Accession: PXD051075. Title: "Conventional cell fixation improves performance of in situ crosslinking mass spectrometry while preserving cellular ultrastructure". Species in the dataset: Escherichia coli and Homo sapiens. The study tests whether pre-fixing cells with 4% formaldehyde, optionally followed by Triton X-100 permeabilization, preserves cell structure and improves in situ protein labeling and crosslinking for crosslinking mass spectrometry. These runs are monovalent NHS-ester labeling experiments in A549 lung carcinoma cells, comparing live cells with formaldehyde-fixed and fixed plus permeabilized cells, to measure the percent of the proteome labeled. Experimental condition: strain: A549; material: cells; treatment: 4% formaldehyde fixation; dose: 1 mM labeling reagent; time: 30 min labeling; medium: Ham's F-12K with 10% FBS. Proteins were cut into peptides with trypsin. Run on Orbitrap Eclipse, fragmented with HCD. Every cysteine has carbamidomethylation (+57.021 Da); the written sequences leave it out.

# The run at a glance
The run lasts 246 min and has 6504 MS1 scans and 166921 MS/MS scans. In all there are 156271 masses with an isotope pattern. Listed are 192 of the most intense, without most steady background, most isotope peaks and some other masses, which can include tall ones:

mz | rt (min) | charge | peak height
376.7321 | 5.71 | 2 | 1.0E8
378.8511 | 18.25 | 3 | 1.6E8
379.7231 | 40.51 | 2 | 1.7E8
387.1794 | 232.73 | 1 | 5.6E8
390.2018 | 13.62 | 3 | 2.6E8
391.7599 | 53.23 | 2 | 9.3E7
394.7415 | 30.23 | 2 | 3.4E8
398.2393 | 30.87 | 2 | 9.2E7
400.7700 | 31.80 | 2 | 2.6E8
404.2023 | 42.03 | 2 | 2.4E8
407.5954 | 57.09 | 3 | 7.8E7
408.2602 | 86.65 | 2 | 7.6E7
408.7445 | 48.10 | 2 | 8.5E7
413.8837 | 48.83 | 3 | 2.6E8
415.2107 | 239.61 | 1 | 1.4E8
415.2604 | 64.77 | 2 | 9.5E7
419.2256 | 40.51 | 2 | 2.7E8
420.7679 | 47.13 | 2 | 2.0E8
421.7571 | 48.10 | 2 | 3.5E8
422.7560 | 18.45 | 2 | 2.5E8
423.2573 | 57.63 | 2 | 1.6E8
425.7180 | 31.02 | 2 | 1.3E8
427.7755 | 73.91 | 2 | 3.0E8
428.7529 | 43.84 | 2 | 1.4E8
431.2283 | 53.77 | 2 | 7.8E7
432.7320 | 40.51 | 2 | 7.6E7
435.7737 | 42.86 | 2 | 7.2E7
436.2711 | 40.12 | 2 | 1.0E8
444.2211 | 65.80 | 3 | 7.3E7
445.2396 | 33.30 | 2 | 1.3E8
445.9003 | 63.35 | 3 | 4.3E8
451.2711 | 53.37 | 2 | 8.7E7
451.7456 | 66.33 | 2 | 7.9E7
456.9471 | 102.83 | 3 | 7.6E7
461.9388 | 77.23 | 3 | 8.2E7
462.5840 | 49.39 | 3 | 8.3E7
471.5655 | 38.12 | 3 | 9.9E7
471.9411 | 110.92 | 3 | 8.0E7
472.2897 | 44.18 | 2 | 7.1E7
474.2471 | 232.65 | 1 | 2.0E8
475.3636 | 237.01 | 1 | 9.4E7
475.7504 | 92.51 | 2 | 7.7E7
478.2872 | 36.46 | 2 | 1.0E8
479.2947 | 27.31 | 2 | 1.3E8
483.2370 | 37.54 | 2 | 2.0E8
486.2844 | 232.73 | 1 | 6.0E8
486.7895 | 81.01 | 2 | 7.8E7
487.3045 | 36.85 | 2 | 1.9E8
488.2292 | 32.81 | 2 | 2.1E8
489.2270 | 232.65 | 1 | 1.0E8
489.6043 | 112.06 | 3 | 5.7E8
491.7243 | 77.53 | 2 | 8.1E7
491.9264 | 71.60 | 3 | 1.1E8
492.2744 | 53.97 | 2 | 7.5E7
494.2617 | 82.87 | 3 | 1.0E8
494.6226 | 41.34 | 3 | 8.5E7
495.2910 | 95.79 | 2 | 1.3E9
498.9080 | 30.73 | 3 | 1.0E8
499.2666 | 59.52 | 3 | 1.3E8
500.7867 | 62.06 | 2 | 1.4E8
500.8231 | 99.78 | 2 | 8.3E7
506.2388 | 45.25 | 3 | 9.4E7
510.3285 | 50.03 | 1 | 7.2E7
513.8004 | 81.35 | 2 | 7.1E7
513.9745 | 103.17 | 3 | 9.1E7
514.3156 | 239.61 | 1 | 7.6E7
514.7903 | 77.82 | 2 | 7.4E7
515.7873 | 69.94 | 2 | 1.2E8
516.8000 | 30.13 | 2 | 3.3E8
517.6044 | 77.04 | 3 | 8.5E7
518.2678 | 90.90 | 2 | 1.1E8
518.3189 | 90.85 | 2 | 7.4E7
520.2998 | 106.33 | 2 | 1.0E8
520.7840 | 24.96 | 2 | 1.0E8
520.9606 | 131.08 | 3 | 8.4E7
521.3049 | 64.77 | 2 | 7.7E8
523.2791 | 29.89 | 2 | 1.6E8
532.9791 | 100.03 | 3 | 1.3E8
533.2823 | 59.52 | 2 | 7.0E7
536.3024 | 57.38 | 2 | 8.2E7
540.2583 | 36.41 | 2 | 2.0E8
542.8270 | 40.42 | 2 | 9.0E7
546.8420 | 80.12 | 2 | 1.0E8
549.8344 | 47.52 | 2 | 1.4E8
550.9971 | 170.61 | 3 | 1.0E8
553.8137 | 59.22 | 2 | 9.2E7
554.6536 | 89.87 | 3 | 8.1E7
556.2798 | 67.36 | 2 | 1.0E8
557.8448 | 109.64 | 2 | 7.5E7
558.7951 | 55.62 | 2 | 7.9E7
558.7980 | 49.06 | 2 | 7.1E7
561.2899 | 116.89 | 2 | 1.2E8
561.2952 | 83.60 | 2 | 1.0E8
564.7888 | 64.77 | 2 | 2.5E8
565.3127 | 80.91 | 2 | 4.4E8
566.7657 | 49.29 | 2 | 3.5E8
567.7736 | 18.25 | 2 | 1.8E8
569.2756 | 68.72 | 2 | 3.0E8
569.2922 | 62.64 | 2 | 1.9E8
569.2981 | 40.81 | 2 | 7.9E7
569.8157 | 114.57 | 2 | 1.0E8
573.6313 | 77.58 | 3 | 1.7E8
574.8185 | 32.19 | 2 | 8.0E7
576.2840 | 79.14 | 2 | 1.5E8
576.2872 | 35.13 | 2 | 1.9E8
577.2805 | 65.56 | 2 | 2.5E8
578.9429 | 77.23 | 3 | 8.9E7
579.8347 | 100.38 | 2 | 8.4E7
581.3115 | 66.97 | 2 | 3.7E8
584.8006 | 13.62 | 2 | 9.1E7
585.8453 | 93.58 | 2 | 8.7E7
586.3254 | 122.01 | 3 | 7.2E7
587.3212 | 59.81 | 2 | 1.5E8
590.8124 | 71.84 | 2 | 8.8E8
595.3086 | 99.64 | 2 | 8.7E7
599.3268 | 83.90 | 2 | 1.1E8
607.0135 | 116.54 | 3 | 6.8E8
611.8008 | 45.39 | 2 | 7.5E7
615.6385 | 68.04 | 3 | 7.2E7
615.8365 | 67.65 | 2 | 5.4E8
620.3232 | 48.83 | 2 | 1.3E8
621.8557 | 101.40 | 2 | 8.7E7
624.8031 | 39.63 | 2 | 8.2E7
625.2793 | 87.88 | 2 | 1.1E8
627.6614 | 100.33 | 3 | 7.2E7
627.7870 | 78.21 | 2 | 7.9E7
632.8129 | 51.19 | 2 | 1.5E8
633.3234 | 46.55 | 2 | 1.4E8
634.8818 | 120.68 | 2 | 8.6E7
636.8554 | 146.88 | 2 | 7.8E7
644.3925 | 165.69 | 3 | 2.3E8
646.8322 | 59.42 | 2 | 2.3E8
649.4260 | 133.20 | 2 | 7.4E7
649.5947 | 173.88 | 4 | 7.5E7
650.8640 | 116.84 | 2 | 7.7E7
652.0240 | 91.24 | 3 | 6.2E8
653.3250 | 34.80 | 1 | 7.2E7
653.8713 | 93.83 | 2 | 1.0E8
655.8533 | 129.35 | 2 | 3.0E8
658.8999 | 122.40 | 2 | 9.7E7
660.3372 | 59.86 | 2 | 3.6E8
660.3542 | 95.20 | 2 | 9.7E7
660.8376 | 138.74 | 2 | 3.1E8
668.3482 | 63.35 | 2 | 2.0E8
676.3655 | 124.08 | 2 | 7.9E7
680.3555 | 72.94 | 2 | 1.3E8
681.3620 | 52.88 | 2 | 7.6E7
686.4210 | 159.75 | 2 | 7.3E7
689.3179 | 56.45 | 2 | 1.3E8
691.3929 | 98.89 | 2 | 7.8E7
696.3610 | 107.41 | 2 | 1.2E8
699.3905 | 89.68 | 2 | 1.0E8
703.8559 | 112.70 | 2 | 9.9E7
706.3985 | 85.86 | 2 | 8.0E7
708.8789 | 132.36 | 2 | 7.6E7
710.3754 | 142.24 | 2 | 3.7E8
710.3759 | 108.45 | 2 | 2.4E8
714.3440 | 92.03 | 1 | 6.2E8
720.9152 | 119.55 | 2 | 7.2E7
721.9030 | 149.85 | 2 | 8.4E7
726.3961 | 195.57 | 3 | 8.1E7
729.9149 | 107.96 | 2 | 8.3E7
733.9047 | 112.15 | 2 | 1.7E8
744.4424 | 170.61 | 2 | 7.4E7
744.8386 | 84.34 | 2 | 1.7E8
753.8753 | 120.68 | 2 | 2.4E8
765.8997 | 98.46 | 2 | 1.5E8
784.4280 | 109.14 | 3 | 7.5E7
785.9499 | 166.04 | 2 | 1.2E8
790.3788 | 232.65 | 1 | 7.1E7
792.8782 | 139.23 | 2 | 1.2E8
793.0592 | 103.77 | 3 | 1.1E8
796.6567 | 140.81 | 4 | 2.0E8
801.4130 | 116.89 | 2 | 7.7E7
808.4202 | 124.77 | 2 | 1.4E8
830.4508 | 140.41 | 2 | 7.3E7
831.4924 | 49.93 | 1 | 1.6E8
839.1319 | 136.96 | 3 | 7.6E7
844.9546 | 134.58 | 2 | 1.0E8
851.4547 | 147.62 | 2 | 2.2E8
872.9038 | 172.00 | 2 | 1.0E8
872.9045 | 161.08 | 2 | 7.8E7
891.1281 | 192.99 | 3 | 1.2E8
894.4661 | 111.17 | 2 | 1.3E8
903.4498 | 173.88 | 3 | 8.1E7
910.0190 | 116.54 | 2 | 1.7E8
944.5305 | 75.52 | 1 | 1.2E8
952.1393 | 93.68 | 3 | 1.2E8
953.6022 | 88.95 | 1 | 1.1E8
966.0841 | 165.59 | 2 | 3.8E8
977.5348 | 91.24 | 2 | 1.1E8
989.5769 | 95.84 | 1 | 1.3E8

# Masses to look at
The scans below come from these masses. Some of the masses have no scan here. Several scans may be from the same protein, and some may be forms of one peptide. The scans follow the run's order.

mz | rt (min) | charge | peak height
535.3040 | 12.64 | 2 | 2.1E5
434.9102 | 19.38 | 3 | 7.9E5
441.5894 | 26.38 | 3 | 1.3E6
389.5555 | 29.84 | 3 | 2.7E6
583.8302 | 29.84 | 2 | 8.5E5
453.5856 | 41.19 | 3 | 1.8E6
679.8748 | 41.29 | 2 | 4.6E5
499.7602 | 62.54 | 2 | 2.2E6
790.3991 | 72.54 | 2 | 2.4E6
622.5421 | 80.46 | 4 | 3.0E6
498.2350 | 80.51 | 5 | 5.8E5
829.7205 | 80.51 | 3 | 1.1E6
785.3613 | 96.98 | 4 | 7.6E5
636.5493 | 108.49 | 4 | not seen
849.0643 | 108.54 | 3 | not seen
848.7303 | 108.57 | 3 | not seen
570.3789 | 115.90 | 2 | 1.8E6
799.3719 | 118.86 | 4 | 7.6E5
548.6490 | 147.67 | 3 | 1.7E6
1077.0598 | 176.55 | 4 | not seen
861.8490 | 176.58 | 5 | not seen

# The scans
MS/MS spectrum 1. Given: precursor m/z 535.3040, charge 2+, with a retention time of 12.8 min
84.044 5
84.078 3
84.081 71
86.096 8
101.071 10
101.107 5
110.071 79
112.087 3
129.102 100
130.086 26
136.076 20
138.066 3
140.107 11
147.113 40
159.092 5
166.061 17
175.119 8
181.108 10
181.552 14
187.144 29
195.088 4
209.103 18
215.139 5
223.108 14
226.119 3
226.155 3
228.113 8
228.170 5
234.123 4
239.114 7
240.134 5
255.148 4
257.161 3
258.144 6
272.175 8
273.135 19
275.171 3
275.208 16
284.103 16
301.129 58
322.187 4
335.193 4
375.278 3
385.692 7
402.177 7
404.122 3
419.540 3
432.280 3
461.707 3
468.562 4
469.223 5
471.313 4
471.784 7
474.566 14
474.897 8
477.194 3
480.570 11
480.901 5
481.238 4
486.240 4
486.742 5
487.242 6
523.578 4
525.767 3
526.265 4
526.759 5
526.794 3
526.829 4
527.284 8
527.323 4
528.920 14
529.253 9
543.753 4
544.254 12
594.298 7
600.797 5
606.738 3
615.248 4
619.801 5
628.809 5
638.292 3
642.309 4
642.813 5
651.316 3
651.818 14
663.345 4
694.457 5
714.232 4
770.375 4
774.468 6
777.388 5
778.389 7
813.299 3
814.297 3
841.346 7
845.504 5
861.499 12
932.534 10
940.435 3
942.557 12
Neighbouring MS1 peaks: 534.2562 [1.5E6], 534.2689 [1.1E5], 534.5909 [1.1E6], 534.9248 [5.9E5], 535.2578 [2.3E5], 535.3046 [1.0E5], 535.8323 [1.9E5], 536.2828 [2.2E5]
Peak annotations: y(1) +K at 147.11; y(3) +ST at 335.19; y(7) at 861.50; y(8) +A at 932.53; b(2) +HA at 209.10; y(1)-H2O at 129.10; y(1)-NH3 at 130.09; a(2) at 181.11; precursor-NH3++ at 526.79; imm(Q-NH3) at 84.04; imm(K-NH3) at 84.08; imm(L/I) at 86.10; imm(Q) at 101.07; imm(K) at 101.11; imm(H) at 110.07
Peptide call: HATLQK[Propionyl]STK
ID confidence: 0.30
Not ruled out: none
Protein: Transcription intermediary factor 1-beta (TRIM28, Q13263), if the peptide is right

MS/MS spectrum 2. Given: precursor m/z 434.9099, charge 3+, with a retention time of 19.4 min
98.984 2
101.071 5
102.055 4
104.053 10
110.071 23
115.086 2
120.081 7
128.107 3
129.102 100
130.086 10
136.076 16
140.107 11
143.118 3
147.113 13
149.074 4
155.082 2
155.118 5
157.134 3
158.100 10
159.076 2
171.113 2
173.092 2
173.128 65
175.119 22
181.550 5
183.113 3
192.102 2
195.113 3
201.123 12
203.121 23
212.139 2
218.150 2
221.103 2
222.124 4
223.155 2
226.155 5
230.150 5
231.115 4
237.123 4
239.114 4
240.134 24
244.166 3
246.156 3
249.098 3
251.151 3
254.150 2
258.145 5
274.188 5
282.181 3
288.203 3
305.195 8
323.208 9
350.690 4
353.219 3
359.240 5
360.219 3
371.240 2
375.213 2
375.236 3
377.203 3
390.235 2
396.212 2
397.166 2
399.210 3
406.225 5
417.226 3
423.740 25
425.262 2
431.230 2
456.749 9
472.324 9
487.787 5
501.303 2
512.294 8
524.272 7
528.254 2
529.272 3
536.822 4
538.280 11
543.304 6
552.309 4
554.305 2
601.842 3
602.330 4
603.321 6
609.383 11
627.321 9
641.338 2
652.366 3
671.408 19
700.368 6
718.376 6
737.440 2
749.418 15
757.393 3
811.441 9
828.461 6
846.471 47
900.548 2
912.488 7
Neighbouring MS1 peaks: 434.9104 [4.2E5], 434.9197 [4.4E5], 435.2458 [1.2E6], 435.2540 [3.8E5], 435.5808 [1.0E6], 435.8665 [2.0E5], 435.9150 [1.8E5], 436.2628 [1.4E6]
Peak annotations: y(1) +R at 175.12; y(2) +V at 274.19; y(3) +T at 375.24; y(4) +H at 512.29; y(5) +D at 627.32; y(6) +K[Propionyl] at 811.44; y(6)++ at 406.23; y(7) +T at 912.49; y(7)++ at 456.75; y(8)++ +Y at 538.28; y(9)++ +K at 602.33; y(8)-H2O++ at 529.27; imm(H) at 110.07; imm(Y) at 136.08
Peptide call: VKYTK[Propionyl]DHTVR
ID confidence: 0.75
Not ruled out: none
Protein: Transcription intermediary factor 1-beta (TRIM28, Q13263), if the peptide is right

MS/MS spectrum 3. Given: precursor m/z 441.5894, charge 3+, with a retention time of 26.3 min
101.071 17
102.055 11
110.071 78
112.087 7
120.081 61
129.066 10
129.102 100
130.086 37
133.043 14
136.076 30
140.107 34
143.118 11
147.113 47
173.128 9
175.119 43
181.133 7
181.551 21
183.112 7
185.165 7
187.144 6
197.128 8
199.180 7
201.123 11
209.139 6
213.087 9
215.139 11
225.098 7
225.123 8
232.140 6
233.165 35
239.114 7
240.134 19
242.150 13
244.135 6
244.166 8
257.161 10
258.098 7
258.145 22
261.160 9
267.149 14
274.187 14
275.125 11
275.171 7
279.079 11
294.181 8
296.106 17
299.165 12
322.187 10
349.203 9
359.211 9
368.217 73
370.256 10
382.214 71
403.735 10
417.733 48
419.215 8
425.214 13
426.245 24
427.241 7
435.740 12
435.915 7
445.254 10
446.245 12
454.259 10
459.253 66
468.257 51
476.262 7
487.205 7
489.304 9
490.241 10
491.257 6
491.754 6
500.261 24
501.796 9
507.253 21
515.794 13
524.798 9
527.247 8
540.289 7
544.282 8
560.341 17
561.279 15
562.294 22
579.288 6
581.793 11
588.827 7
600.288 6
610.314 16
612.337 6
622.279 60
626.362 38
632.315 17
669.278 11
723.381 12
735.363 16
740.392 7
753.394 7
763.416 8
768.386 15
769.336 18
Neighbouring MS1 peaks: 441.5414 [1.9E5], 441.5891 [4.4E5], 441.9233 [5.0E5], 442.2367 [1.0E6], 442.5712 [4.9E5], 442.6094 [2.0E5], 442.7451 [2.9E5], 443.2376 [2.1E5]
Peak annotations: y(1) +K at 147.11; y(2) +Q at 275.17; y(4) +TL at 489.30; y(5) +A at 560.34; y(6)++ +H at 349.20; b(5) at 626.36; b(6) +H at 763.42; b(6)++ at 382.21; b(7)++ +A at 417.73; b(8)++ +T at 468.26; b(9)++ +L at 524.80; b(10)++ +Q at 588.83; y(1)-H2O at 129.10; y(1)-NH3 at 130.09; y(2)-H2O at 257.16; y(2)-NH3 at 258.15; b(4)-NH3 at 425.21; b(8)-H2O++ at 459.25; b(9)-H2O++ at 515.79; precursor-NH3+++ at 435.92; imm(Q) at 101.07; imm(H) at 110.07; imm(R-NH3) at 112.09
Peptide call: RLGDK[Propionyl]HATLQK
ID confidence: 0.90
Not ruled out: none
Protein: Transcription intermediary factor 1-beta (TRIM28, Q13263)

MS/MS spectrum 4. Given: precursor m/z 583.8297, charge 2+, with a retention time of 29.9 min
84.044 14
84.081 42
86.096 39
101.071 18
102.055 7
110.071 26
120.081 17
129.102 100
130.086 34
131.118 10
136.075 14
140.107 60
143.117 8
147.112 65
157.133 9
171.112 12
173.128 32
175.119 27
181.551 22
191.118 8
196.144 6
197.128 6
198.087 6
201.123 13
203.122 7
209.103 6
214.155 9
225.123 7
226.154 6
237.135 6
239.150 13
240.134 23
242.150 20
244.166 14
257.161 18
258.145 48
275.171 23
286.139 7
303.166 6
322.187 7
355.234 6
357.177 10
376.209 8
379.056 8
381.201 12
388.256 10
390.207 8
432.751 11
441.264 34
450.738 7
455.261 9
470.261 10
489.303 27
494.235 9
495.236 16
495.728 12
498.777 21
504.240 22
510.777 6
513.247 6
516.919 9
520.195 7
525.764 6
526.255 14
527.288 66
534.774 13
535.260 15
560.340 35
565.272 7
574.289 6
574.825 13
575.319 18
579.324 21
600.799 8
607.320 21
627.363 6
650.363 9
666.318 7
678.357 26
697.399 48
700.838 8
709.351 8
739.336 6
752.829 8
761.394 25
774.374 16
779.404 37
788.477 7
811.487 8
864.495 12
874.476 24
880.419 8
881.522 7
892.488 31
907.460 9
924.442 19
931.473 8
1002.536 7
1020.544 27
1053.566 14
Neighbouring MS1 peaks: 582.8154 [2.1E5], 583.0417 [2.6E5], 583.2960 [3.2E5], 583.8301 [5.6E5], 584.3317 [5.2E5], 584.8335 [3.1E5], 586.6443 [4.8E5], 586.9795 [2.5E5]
Compared with scan 3, this peptide measures about 156.10 Da lighter. The peaks in common include scan 3's y(1), y(2), y(4) and y(5). Moved by the same mass, divided by the ion's charge: that scan's b(5) to 470.26 (b(4) here), b(6) to 607.32 (b(5) here), b(8)++ to 390.21 (b(7)++ here), b(10)++ to 510.78 (b(9)++ here).
Peak annotations: y(1) +K at 147.11; y(2) +Q at 275.17; y(3) +L at 388.26; y(4) +T at 489.30; y(5) +A at 560.34; y(6) +H at 697.40; y(7) +K[Propionyl] at 881.52; y(7)++ at 441.26; y(8)++ +D at 498.78; y(9) +G at 1053.57; y(9)++ at 527.29; b(2) +LG at 171.11; b(3) +D at 286.14; b(4) +K[Propionyl] at 470.26; b(5) +H at 607.32; b(6) +A at 678.36; b(7) +T at 779.40; b(7)++ at 390.21; b(8) +L at 892.49; b(9) +Q at 1020.54; b(9)++ at 510.78; y(1)-H2O at 129.10; y(1)-NH3 at 130.09; y(2)-H2O at 257.16; y(7)-NH3 at 864.50; y(7)-NH3++ at 432.75; b(7)-H2O at 761.39; b(7)-H2O++ at 381.20; b(8)-H2O at 874.48; b(9)-H2O at 1002.54; a(2) at 143.12; a(3) at 258.15; a(5) at 579.32; a(6) at 650.36; precursor-H2O++ at 574.83; precursor-NH3++ at 575.32; int HA at 209.10; int LQ-CO at 214.16; int LQ at 242.15; int K[Propionyl]H at 322.19; int GDK[Propionyl] at 357.18; int GDK[Propionyl]H at 494.24; imm(Q-NH3) at 84.04; imm(K-NH3) at 84.08; imm(L/I) at 86.10; imm(Q) at 101.07; imm(H) at 110.07
Peptide call: LGDK[Propionyl]HATLQK
ID confidence: 0.90
Not ruled out: none
Protein: Transcription intermediary factor 1-beta (TRIM28, Q13263)

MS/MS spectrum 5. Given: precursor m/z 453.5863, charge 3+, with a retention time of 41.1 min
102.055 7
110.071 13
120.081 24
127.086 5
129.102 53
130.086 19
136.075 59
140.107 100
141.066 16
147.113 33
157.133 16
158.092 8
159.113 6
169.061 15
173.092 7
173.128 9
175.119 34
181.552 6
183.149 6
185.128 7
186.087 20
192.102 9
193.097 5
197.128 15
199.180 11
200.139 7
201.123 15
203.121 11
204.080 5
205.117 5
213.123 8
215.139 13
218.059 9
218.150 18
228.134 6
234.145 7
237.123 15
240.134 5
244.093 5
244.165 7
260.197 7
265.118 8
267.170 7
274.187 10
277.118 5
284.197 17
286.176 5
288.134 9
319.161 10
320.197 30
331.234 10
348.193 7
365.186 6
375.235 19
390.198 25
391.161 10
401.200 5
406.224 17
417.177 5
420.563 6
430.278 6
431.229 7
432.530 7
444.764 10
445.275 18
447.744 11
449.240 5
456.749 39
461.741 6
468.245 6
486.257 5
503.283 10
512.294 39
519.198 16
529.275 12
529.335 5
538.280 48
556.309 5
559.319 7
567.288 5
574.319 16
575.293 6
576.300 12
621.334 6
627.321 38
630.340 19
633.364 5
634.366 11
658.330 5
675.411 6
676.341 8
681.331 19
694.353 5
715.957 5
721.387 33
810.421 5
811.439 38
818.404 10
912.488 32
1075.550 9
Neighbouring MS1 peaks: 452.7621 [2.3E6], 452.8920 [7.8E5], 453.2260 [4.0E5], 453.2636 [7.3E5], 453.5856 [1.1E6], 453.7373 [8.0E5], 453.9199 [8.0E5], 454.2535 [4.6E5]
Peak annotations: y(1) +R at 175.12; y(2) +V at 274.19; y(3) +T at 375.24; y(4) +H at 512.29; y(5) +D at 627.32; y(6) +K[Propionyl] at 811.44; y(6)++ at 406.22; y(7) +T at 912.49; y(7)++ at 456.75; y(8) +Y at 1075.55; y(8)++ at 538.28; y(9)++ +K[Propionyl] at 630.34; y(9)+++ at 420.56; b(2) +VK[Propionyl] at 284.20; y(1)-NH3 at 158.09; y(7)-H2O++ at 447.74; y(8)-H2O++ at 529.28; y(9)-H2O++ at 621.33; b(2)-NH3 at 267.17; int TK[Propionyl]D at 401.20; int K[Propionyl]YT-H2O at 431.23; int K[Propionyl]YT at 449.24; int K[Propionyl]YTK[Propionyl] at 633.36; imm(H) at 110.07; imm(Y) at 136.08
Peptide call: VK[Propionyl]YTK[Propionyl]DHTVR
ID confidence: 0.90
Not ruled out: none
Protein: Transcription intermediary factor 1-beta (TRIM28, Q13263)

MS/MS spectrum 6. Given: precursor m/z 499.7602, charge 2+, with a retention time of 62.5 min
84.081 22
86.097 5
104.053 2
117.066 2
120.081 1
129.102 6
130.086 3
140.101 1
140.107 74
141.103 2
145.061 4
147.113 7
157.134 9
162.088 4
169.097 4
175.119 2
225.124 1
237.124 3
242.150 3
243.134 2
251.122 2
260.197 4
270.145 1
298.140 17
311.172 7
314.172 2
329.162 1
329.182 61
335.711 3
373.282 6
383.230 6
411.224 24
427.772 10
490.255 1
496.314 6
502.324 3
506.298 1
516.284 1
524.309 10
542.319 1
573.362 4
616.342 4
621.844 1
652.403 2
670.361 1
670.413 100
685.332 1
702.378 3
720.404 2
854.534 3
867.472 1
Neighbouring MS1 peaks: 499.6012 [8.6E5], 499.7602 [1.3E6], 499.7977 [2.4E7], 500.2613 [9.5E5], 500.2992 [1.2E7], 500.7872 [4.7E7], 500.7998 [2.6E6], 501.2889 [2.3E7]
Peak annotations: y(1) +K at 147.11; y(5) at 720.40; y(6) +F at 867.47; y(1)-H2O at 129.10; y(1)-NH3 at 130.09; a(2) at 251.12; imm(K-NH3) at 84.08; imm(M) at 104.05; imm(F) at 120.08
Peptide call: MFK[Propionyl]QFNK
ID confidence: 0.40
Not ruled out: none
Protein: Transcription intermediary factor 1-beta (TRIM28, Q13263), if the peptide is right

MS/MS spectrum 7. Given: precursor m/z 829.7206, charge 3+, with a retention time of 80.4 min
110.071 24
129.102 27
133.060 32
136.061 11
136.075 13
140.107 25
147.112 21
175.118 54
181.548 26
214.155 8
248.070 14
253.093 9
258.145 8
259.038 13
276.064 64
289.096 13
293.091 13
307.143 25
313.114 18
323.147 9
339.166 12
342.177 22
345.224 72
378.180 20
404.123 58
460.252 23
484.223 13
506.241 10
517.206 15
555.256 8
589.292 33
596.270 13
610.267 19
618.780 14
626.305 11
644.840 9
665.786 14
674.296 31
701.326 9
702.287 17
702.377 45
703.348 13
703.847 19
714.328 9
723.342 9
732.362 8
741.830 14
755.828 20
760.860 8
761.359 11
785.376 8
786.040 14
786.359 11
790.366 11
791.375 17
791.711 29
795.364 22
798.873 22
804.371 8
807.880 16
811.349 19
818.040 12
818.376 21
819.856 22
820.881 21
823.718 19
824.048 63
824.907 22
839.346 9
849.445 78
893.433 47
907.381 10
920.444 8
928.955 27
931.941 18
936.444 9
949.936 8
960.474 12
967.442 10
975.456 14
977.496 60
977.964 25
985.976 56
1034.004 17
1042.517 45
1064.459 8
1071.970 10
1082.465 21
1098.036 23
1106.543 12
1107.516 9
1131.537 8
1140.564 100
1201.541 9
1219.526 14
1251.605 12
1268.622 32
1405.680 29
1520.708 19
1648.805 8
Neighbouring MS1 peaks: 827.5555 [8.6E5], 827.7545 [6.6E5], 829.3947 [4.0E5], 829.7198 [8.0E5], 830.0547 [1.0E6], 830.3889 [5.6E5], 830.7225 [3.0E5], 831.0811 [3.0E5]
Peak annotations: y(1) +R at 175.12; y(3) +AV at 345.22; y(4) +D at 460.25; y(5) +E at 589.29; y(6) +L at 702.38; y(7) +F at 849.45; y(8) +Q at 977.50; y(9) +Y at 1140.56; y(10) +Q at 1268.62; y(11) +H at 1405.68; y(11)++ at 703.35; y(12) +D at 1520.71; y(12)++ at 760.86; y(13) +K at 1648.81; y(13)++ at 824.91; y(14)++ +H at 893.43; y(15)++ +A at 928.96; y(16)++ +N at 985.98; y(17)++ +L at 1042.52; y(18)++ +Q at 1106.54; y(19)+++ +C at 791.38; b(2) +DC at 276.06; b(3) +Q at 404.12; b(4) +L at 517.21; b(6) +NA at 702.29; b(7) +H at 839.35; b(8) +K at 967.44; b(8)++ at 484.22; b(9) +D at 1082.47; b(10) +H at 1219.53; b(10)++ at 610.27; b(11)++ +Q at 674.30; b(12)++ +Y at 755.83; b(13)++ +Q at 819.86; b(15)++ +FL at 949.94; b(17)++ +ED at 1071.97; y(8)-NH3 at 960.47; y(10)-NH3 at 1251.61; y(10)-NH3++ at 626.31; y(15)-NH3++ at 920.44; y(17)-NH3++ at 1034.00; y(18)-NH3++ at 1098.04; b(9)-H2O at 1064.46; b(11)-NH3++ at 665.79; b(13)-NH3++ at 811.35; a(2) at 248.07; precursor-H2O+++ at 823.72; precursor-NH3+++ at 824.05; int DH at 253.09; int CQ at 289.10; int NAH at 323.15; imm(H) at 110.07; imm(Y) at 136.08; y(11)++ M+1 at 703.85; y(12)++ M+1 at 761.36; y(19)+++ M+1 at 791.71
Peptide call: DCQLNAHKDHQYQFLEDAVR
ID confidence: 0.99
Not ruled out: none
Protein: Transcription intermediary factor 1-beta (TRIM28, Q13263)

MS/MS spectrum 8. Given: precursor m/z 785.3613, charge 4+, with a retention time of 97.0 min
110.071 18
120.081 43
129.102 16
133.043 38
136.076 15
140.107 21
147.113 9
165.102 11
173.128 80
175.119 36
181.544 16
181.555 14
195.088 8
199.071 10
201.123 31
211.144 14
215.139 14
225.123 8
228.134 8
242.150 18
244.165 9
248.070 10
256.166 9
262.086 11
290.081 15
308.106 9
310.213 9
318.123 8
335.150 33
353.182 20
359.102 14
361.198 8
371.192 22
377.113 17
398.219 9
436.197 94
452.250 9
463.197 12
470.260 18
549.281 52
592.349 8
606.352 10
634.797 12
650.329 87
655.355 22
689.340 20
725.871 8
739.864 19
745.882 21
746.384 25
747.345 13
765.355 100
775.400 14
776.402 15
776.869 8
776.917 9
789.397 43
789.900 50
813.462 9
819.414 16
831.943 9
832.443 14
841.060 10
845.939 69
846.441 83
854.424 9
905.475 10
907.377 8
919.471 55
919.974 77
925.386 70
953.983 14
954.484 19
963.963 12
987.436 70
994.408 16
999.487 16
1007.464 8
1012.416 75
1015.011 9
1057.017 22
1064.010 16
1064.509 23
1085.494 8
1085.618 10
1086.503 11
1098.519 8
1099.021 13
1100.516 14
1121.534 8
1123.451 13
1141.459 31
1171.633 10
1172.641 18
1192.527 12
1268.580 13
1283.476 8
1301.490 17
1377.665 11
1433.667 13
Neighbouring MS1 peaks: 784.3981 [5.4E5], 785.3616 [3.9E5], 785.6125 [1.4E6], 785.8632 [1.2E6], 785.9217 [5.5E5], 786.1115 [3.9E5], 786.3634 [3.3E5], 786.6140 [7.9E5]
Peak annotations: y(1) +R at 175.12; y(2) +C at 335.15; y(3) +T at 436.20; y(4) +L at 549.28; y(5) +T at 650.33; y(6) +D at 765.36; y(7) +C at 925.39; y(7)++ at 463.20; y(8) +S at 1012.42; y(9) +E at 1141.46; y(10) +C at 1301.49; b(2) +TV at 201.12; b(10) at 1268.58; b(10)++ at 634.80; b(12)++ +PL at 739.86; b(13)++ +V at 789.40; b(14)++ +L at 845.94; b(15)++ +F at 919.47; b(16)++ +C at 999.49; b(17)++ +E at 1064.01; y(2)-NH3 at 318.12; y(6)-H2O at 747.35; y(7)-H2O at 907.38; y(8)-H2O at 994.41; y(9)-H2O at 1123.45; y(10)-H2O at 1283.48; b(9)-H2O at 1121.53; b(18)-H2O++ at 1098.52; b(18)-NH3++ at 1099.02; a(2) at 173.13; int PL at 211.14; int TL at 215.14; int SC at 248.07; int TC at 262.09; int CE at 290.08; int FC at 308.11; int PLV at 310.21; int CES-H2O at 359.10; int CES at 377.11; imm(H) at 110.07; imm(F) at 120.08; imm(C(cam)) at 133.04; imm(Y) at 136.08; b(13)++ M+1 at 789.90; b(14)++ M+1 at 846.44; b(15)++ M+1 at 919.97; b(17)++ M+1 at 1064.51
Peptide call: TVYCNVHKHEPLVLFCESCDTLTCR
ID confidence: 0.99
Not ruled out: none
Protein: Transcription intermediary factor 1-beta (TRIM28, Q13263)

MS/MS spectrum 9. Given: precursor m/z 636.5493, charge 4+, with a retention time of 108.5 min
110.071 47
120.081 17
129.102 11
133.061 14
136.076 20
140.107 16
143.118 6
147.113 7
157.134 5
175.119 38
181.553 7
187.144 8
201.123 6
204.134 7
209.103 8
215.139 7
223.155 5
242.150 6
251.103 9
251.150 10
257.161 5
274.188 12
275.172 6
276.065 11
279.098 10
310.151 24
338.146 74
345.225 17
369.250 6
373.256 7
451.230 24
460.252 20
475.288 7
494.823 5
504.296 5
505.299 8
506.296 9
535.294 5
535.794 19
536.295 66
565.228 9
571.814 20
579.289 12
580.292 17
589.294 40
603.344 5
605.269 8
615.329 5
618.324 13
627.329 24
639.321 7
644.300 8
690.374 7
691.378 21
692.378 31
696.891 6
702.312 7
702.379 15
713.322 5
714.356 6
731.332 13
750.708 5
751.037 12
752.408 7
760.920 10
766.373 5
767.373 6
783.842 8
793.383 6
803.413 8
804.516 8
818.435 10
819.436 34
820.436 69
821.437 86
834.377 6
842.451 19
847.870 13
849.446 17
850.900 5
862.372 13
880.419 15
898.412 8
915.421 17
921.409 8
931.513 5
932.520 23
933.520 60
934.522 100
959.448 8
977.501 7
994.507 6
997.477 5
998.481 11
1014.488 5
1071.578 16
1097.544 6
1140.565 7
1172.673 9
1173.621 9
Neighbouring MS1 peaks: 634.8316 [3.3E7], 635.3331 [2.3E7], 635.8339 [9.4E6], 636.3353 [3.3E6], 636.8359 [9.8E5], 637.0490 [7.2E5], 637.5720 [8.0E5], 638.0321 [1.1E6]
Compared with scan 7, this peptide measures about 56.03 Da heavier. The peaks in common include that scan's y(1), y(3), y(4), y(5), y(6), y(7), y(8) and y(9). Shifted by that mass, divided by the ion's charge: that scan's b(11)++ to 702.31, b(12)++ to 783.84, b(13)++ to 847.87.
Peak annotations: y(1) +R at 175.12; y(2) +V at 274.19; y(3) +A at 345.23; y(4) +D at 460.25; y(5) +E at 589.29; y(6) +L at 702.38; y(7) +F at 849.45; y(8) +Q at 977.50; y(9) +Y at 1140.57; b(2) +DC at 276.07; b(11)++ at 702.31; b(12)++ +Y at 783.84; b(13)++ +Q at 847.87; b(14)++ +F at 921.41; y(2)-NH3 at 257.16; imm(H) at 110.07; imm(F) at 120.08; imm(Y) at 136.08
Peptide call: DCQLNAHK[Propionyl]DHQYQFLEDAVR
ID confidence: 0.80
Not ruled out: none
Protein: Transcription intermediary factor 1-beta (TRIM28, Q13263), if the peptide is right

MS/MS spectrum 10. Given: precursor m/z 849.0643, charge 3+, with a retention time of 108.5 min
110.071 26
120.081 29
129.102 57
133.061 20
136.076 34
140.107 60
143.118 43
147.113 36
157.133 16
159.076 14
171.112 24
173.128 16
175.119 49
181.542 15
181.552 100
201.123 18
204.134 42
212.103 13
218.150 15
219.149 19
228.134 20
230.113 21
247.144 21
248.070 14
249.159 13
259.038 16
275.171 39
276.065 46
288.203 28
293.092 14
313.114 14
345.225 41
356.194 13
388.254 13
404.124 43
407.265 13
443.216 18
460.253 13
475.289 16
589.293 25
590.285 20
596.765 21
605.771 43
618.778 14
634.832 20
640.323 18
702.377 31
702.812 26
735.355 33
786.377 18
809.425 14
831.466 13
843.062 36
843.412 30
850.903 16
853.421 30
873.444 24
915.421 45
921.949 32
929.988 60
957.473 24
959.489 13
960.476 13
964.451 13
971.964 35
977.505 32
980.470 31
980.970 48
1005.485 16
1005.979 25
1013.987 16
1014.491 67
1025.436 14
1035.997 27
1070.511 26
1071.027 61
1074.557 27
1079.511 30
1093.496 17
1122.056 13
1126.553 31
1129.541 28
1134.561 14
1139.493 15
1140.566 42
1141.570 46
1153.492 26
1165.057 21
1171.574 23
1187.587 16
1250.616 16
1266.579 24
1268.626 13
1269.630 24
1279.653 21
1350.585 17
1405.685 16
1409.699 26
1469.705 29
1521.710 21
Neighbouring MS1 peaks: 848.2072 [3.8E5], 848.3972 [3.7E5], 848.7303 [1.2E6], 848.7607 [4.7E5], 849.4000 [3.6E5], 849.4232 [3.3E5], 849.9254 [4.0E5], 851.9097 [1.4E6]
Peak annotations: y(1) +R at 175.12; y(3) +AV at 345.23; y(4) +D at 460.25; y(5) +E at 589.29; y(6) +L at 702.38; y(8) +QF at 977.51; y(9) +Y at 1140.57; y(10) +Q at 1268.63; y(11) +H at 1405.69; y(16)++ at 1013.99; y(18)++ +QL at 1134.56; b(2) +DC at 276.07; b(3) +Q at 404.12; y(8)-H2O at 959.49; y(8)-NH3 at 960.48; y(10)-H2O at 1250.62; y(16)-NH3++ at 1005.49; a(2) at 248.07; int QLN at 356.19; imm(H) at 110.07; imm(F) at 120.08; imm(Y) at 136.08; y(16)-NH3++ M+1 at 1005.98; y(16)++ M+1 at 1014.49; y(9) M+1 at 1141.57; y(10) M+1 at 1269.63
Peptide call: DCQLNAHK[Propionyl]DHQYQFLEDAVR selected as M+2
ID confidence: 0.80
Not ruled out: DCQLN[Deamidated]AHK[Propionyl]DHQYQFLEDAVR selected as M+1 (0.10)
A deamidated peptide is hard to tell from a heavier isotope of the unmodified one.
Protein: Transcription intermediary factor 1-beta (TRIM28, Q13263)

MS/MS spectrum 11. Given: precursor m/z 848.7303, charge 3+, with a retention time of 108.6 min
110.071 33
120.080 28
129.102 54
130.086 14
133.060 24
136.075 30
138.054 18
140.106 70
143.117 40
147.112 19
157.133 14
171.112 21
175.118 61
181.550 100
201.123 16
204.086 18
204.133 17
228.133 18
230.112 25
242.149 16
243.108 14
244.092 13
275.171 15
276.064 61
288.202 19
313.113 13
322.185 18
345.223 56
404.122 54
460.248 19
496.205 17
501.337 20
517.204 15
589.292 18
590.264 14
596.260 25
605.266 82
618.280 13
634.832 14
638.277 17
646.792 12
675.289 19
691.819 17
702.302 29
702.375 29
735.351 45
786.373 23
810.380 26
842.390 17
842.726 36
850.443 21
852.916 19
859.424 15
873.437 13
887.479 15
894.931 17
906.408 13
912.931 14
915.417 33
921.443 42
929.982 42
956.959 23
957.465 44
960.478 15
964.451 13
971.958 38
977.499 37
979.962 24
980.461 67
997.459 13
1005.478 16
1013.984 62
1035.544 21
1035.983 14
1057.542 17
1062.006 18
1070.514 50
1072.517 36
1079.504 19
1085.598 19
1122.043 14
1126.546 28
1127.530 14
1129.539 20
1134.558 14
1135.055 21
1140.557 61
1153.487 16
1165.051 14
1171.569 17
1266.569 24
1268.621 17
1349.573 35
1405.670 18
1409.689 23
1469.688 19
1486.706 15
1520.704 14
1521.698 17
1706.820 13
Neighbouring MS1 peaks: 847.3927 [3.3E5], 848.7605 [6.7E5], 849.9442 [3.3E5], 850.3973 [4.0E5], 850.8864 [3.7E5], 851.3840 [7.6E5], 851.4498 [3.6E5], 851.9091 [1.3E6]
Peak annotations: y(1) +R at 175.12; y(3) +AV at 345.22; y(4) +D at 460.25; y(5) +E at 589.29; y(6) +L at 702.38; y(8) +QF at 977.50; y(9) +Y at 1140.56; y(10) +Q at 1268.62; y(11) +H at 1405.67; y(12) +D at 1520.70; y(13)++ +K[Propionyl] at 852.92; y(14)++ +H at 921.44; y(15)++ +A at 956.96; y(16)++ +N at 1013.98; y(17)++ +L at 1070.51; y(18)++ +Q at 1134.56; b(2) +DC at 276.06; b(3) +Q at 404.12; b(4) +L at 517.20; b(10)++ at 638.28; b(11)++ +Q at 702.30; y(8)-NH3 at 960.48; y(14)-NH3++ at 912.93; y(16)-NH3++ at 1005.48; y(17)-NH3++ at 1062.01; precursor-H2O+++ at 842.39; imm(H) at 110.07; imm(F) at 120.08; imm(Y) at 136.08; precursor-H2O+++ M+1 at 842.73; y(15)++ M+1 at 957.47; y(18)++ M+1 at 1135.06; y(12) M+1 at 1521.70
Peptide call: DCQLNAHK[Propionyl]DHQYQFLEDAVR selected as M+1
ID confidence: 0.90
Not ruled out: none
Protein: Transcription intermediary factor 1-beta (TRIM28, Q13263)

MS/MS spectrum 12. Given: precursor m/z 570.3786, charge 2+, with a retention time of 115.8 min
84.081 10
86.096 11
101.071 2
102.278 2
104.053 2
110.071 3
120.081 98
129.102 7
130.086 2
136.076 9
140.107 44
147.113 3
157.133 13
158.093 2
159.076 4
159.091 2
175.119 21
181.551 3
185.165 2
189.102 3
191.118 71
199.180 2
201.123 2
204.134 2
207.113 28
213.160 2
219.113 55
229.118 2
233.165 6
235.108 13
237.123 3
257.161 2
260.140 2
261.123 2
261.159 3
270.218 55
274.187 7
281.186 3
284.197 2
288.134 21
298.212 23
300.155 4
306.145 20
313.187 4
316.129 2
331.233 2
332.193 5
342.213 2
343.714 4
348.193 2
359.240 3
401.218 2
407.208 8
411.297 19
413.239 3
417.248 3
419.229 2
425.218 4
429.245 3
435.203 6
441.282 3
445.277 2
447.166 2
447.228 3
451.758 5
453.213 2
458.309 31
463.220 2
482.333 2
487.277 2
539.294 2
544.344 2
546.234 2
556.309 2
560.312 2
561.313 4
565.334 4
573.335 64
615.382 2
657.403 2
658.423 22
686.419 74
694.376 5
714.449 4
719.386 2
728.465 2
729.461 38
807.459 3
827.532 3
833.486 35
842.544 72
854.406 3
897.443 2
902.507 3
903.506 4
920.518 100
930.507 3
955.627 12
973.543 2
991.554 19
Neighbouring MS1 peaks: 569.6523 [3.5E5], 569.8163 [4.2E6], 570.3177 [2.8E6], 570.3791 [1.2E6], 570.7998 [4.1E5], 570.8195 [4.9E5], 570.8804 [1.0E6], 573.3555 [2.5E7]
Peak annotations: y(1) +R at 175.12; y(2) +K[Propionyl] at 359.24; y(3) +V at 458.31; y(5) +SL at 658.42; y(6) +A at 729.46; y(7) +L at 842.54; y(8) +L at 955.63; b(2) +K[Propionyl]L at 298.21; b(3) +L at 411.30; b(4) +A at 482.33; y(1)-NH3 at 158.09; y(2)-NH3 at 342.21; y(3)-NH3 at 441.28; b(2)-NH3 at 281.19; a(1) at 157.13; a(2) at 270.22; imm(L/I) at 86.10
Peptide call: K[Propionyl]LLASLVK[Propionyl]R
ID confidence: 0.90
Not ruled out: none
Protein: Transcription intermediary factor 1-beta (TRIM28, Q13263)

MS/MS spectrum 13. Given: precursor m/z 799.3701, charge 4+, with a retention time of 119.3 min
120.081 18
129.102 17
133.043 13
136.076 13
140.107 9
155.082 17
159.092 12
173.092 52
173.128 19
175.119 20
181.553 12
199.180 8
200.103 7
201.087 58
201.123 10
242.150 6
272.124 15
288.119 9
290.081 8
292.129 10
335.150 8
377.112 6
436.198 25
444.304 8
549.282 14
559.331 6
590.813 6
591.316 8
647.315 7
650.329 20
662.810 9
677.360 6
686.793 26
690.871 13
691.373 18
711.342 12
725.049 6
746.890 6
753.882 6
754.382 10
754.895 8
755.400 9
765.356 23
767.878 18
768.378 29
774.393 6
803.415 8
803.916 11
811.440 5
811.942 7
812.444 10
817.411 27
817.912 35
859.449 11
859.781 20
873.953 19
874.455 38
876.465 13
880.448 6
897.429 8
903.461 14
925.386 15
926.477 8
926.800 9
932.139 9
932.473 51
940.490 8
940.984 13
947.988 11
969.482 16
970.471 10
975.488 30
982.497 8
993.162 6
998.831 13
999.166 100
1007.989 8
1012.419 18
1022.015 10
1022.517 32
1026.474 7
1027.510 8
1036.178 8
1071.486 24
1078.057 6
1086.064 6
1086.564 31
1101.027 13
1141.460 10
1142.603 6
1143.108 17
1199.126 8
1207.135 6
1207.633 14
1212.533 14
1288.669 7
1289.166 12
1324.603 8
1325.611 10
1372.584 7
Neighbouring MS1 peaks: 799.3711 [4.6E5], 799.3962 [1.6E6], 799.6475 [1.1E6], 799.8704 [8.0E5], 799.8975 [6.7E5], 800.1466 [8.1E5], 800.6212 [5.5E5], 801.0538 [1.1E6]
Relative to scan 8, the neutral mass is about 56.04 Da heavier. Shared peaks include that scan's y(2), y(3), y(4), y(5), y(6), y(7), y(8) and y(9). Moved by the same mass, divided by the ion's charge: that scan's b(10) to 1324.60, b(10)++ to 662.81, b(12)++ to 767.88, b(13)++ to 817.41, b(14)++ to 873.95.
Peak annotations: y(1) +R at 175.12; y(2) +C at 335.15; y(3) +T at 436.20; y(4) +L at 549.28; y(5) +T at 650.33; y(6) +D at 765.36; y(7) +C at 925.39; y(8) +S at 1012.42; y(9) +E at 1141.46; b(2) +TV at 201.12; b(10) at 1324.60; b(10)++ at 662.81; b(12)++ +PL at 767.88; b(13)++ +V at 817.41; b(14)++ +L at 873.95; b(16)++ +FC at 1027.51; a(2) at 173.13; int CES at 377.11; imm(F) at 120.08; imm(C(cam)) at 133.04; imm(Y) at 136.08; b(12)++ M+1 at 768.38; b(13)++ M+1 at 817.91; b(14)++ M+1 at 874.46; b(10) M+1 at 1325.61
Peptide call: TVYCNVHK[Propionyl]HEPLVLFCESCDTLTCR
ID confidence: 0.80
Not ruled out: none
Protein: Transcription intermediary factor 1-beta (TRIM28, Q13263), if the peptide is right

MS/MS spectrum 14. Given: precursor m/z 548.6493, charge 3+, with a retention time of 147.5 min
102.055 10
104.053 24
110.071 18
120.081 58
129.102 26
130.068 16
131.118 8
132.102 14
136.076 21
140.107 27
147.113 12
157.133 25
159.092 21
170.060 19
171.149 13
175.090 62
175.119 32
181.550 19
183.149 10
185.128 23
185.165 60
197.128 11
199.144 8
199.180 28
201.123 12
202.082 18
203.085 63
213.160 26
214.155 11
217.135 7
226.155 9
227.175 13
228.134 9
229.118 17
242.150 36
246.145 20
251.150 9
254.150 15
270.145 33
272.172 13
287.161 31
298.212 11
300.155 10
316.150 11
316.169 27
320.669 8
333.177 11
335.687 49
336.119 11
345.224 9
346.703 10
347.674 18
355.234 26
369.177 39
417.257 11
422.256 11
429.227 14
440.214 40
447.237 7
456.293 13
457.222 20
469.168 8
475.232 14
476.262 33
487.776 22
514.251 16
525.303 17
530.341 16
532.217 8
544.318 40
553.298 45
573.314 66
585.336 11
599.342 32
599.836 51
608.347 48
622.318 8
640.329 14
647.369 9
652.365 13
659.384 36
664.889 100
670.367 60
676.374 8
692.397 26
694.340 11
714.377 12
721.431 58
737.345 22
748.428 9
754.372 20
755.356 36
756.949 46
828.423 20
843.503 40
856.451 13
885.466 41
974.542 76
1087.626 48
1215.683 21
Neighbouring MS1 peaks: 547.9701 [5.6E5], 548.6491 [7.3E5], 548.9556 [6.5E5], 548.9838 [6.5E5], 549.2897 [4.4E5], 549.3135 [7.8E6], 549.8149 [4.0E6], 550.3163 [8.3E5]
Peak annotations: y(1) +R at 175.12; y(3) +NK at 417.26; y(4) +L at 530.34; y(5) +E at 659.38; y(6) +K[Propionyl] at 843.50; y(6)++ at 422.26; y(7) +M at 974.54; y(7)++ at 487.78; y(8) +I at 1087.63; y(8)++ at 544.32; y(9) +Q at 1215.68; y(9)++ at 608.35; y(10)++ +L at 664.89; y(11)++ +I at 721.43; y(12)++ +A at 756.95; b(2) +MA at 203.09; b(3) +I at 316.17; y(9)-H2O++ at 599.34; y(9)-NH3++ at 599.84; a(2) at 175.09; int AIL at 298.21; int ILQ at 355.23; imm(E) at 102.06; imm(M) at 104.05
Peptide call: MAILQIMK[Propionyl]ELNKR
ID confidence: 0.90
Not ruled out: none
Protein: Transcription intermediary factor 1-beta (TRIM28, Q13263)

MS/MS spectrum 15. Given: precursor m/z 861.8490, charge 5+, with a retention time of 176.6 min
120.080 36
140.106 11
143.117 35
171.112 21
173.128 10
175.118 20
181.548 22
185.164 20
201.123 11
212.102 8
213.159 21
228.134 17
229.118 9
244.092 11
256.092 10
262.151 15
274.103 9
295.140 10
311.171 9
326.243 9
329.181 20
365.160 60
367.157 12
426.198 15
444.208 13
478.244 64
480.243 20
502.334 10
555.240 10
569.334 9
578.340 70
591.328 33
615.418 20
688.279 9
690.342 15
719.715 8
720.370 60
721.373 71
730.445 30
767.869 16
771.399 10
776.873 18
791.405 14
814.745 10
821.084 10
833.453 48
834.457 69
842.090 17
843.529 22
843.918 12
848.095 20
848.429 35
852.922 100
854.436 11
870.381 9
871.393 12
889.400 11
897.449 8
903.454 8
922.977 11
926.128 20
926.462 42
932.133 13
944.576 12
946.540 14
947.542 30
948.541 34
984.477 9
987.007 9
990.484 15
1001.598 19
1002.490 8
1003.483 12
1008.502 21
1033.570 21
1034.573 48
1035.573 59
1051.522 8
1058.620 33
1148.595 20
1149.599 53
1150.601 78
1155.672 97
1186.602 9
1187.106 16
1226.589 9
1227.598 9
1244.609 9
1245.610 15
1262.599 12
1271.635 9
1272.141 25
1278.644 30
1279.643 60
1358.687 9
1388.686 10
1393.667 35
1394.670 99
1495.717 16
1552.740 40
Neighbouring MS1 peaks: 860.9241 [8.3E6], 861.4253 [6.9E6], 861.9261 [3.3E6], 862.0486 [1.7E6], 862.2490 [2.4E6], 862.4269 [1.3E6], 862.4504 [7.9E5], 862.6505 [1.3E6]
Peak annotations: y(1) +R at 175.12; y(4) +TLI at 502.33; y(5) +L at 615.42; y(6) +D at 730.45; y(7) +L at 843.53; y(8) +T at 944.58; y(9) +G at 1001.60; y(10) +G at 1058.62; y(11) +P at 1155.67; y(11)++ at 578.34; b(2) +VL at 213.16; b(3) +L at 326.24; b(20)++ at 1186.60; b(20)+++ at 791.41; b(24)+++ at 932.13; y(11)-H2O++ at 569.33; b(22)-H2O++ at 1271.64; b(22)-NH3++ at 1272.14; b(24)-H2O++ at 1388.69; a(2) at 185.16; int PGG at 212.10; int GGTL at 329.18; int SLDQ at 444.21; imm(F) at 120.08; b(20)++ M+1 at 1187.11
Peptide call: VLLALFCHEPCRPLHQLATDSTFSLDQPGGTLDLTLIR
ID confidence: 0.90
Not ruled out: none
Protein: Transcription intermediary factor 1-beta (TRIM28, Q13263)

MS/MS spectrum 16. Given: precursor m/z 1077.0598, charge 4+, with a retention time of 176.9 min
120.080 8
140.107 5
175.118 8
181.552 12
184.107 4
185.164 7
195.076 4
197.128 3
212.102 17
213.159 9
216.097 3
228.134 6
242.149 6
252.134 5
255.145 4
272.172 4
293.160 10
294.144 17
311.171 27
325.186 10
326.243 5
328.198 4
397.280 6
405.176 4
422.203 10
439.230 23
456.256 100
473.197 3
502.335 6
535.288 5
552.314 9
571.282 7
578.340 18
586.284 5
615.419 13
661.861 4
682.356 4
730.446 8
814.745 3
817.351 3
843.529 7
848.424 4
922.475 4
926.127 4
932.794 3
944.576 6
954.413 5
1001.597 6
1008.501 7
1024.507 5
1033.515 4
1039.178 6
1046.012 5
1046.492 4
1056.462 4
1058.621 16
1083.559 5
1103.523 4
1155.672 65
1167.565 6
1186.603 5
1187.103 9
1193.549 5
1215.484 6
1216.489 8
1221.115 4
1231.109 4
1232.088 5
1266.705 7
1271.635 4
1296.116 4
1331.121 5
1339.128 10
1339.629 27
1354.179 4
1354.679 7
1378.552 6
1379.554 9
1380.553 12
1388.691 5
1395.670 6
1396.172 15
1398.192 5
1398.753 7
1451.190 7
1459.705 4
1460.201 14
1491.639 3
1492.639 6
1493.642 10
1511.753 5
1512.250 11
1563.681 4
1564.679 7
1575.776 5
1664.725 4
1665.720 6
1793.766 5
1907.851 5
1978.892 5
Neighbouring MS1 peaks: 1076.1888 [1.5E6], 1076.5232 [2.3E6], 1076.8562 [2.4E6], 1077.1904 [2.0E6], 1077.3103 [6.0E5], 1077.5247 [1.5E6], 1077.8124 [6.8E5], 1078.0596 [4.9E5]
Same neutral mass as scan 15, at another charge and at about the same time. The peaks in common include scan 15's y(5), y(6), y(7), y(8), y(9), y(10), y(11) and y(11)++.
Peak annotations: y(1) +R at 175.12; y(4) +TLI at 502.34; y(5) +L at 615.42; y(6) +D at 730.45; y(7) +L at 843.53; y(8) +T at 944.58; y(9) +G at 1001.60; y(10) +G at 1058.62; y(11) +P at 1155.67; y(11)++ at 578.34; y(13) +DQ at 1398.75; b(2) +VL at 213.16; b(3) +L at 326.24; b(4) +A at 397.28; b(9) at 1083.56; b(15)++ at 922.48; b(20)++ at 1186.60; b(23)++ +STF at 1354.18; b(26)++ +SLD at 1511.75; b(27)++ +Q at 1575.78; y(12)-NH3 at 1266.71; b(21)-H2O++ at 1221.12; b(22)-H2O++ at 1271.64; b(24)-H2O++ at 1388.69; a(2) at 185.16; int PGG at 212.10; int GGT at 216.10; imm(F) at 120.08; b(20)++ M+1 at 1187.10; b(23)++ M+1 at 1354.68; b(26)++ M+1 at 1512.25
Peptide call: VLLALFCHEPCRPLHQLATDSTFSLDQPGGTLDLTLIR
ID confidence: 0.90
Not ruled out: none
Protein: Transcription intermediary factor 1-beta (TRIM28, Q13263)

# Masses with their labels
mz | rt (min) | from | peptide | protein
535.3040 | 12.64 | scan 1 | HATLQK[Propionyl]STK (only a guess) | TRIM28, if the peptide is right
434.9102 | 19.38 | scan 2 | VKYTK[Propionyl]DHTVR (uncertain) | TRIM28, if the peptide is right
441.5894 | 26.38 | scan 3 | RLGDK[Propionyl]HATLQK | TRIM28
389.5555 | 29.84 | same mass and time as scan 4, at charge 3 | LGDK[Propionyl]HATLQK | TRIM28
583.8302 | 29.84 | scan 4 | LGDK[Propionyl]HATLQK | TRIM28
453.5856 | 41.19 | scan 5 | VK[Propionyl]YTK[Propionyl]DHTVR | TRIM28
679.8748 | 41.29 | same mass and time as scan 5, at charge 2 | VK[Propionyl]YTK[Propionyl]DHTVR | TRIM28
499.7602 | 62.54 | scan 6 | MFK[Propionyl]QFNK (only a guess) | TRIM28, if the peptide is right
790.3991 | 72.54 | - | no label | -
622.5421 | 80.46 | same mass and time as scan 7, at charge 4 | DCQLNAHKDHQYQFLEDAVR | TRIM28
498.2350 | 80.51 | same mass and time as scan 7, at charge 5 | DCQLNAHKDHQYQFLEDAVR | TRIM28
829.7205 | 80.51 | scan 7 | DCQLNAHKDHQYQFLEDAVR | TRIM28
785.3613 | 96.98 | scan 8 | TVYCNVHKHEPLVLFCESCDTLTCR | TRIM28
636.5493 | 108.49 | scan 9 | DCQLNAHK[Propionyl]DHQYQFLEDAVR (uncertain) | TRIM28, if the peptide is right
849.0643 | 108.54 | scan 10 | DCQLNAHK[Propionyl]DHQYQFLEDAVR selected as M+2 (uncertain) | TRIM28
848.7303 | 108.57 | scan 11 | DCQLNAHK[Propionyl]DHQYQFLEDAVR selected as M+1 | TRIM28
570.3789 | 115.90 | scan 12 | K[Propionyl]LLASLVK[Propionyl]R | TRIM28
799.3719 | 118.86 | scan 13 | TVYCNVHK[Propionyl]HEPLVLFCESCDTLTCR (uncertain) | TRIM28, if the peptide is right
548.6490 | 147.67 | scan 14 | MAILQIMK[Propionyl]ELNKR | TRIM28
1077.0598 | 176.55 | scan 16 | VLLALFCHEPCRPLHQLATDSTFSLDQPGGTLDLTLIR | TRIM28
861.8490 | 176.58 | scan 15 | VLLALFCHEPCRPLHQLATDSTFSLDQPGGTLDLTLIR | TRIM28

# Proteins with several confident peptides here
- Scans 3, 4, 5, 7, 8, 10, 11, 12, 14, 15 and 16: 8 peptides of Transcription intermediary factor 1-beta (TRIM28, Q13263). These scans cover residues 184-193, 206-250, 254-272, 297-309 and 707-744 of its 835 residues. Scans 1, 2, 6, 9 and 13 may belong here too.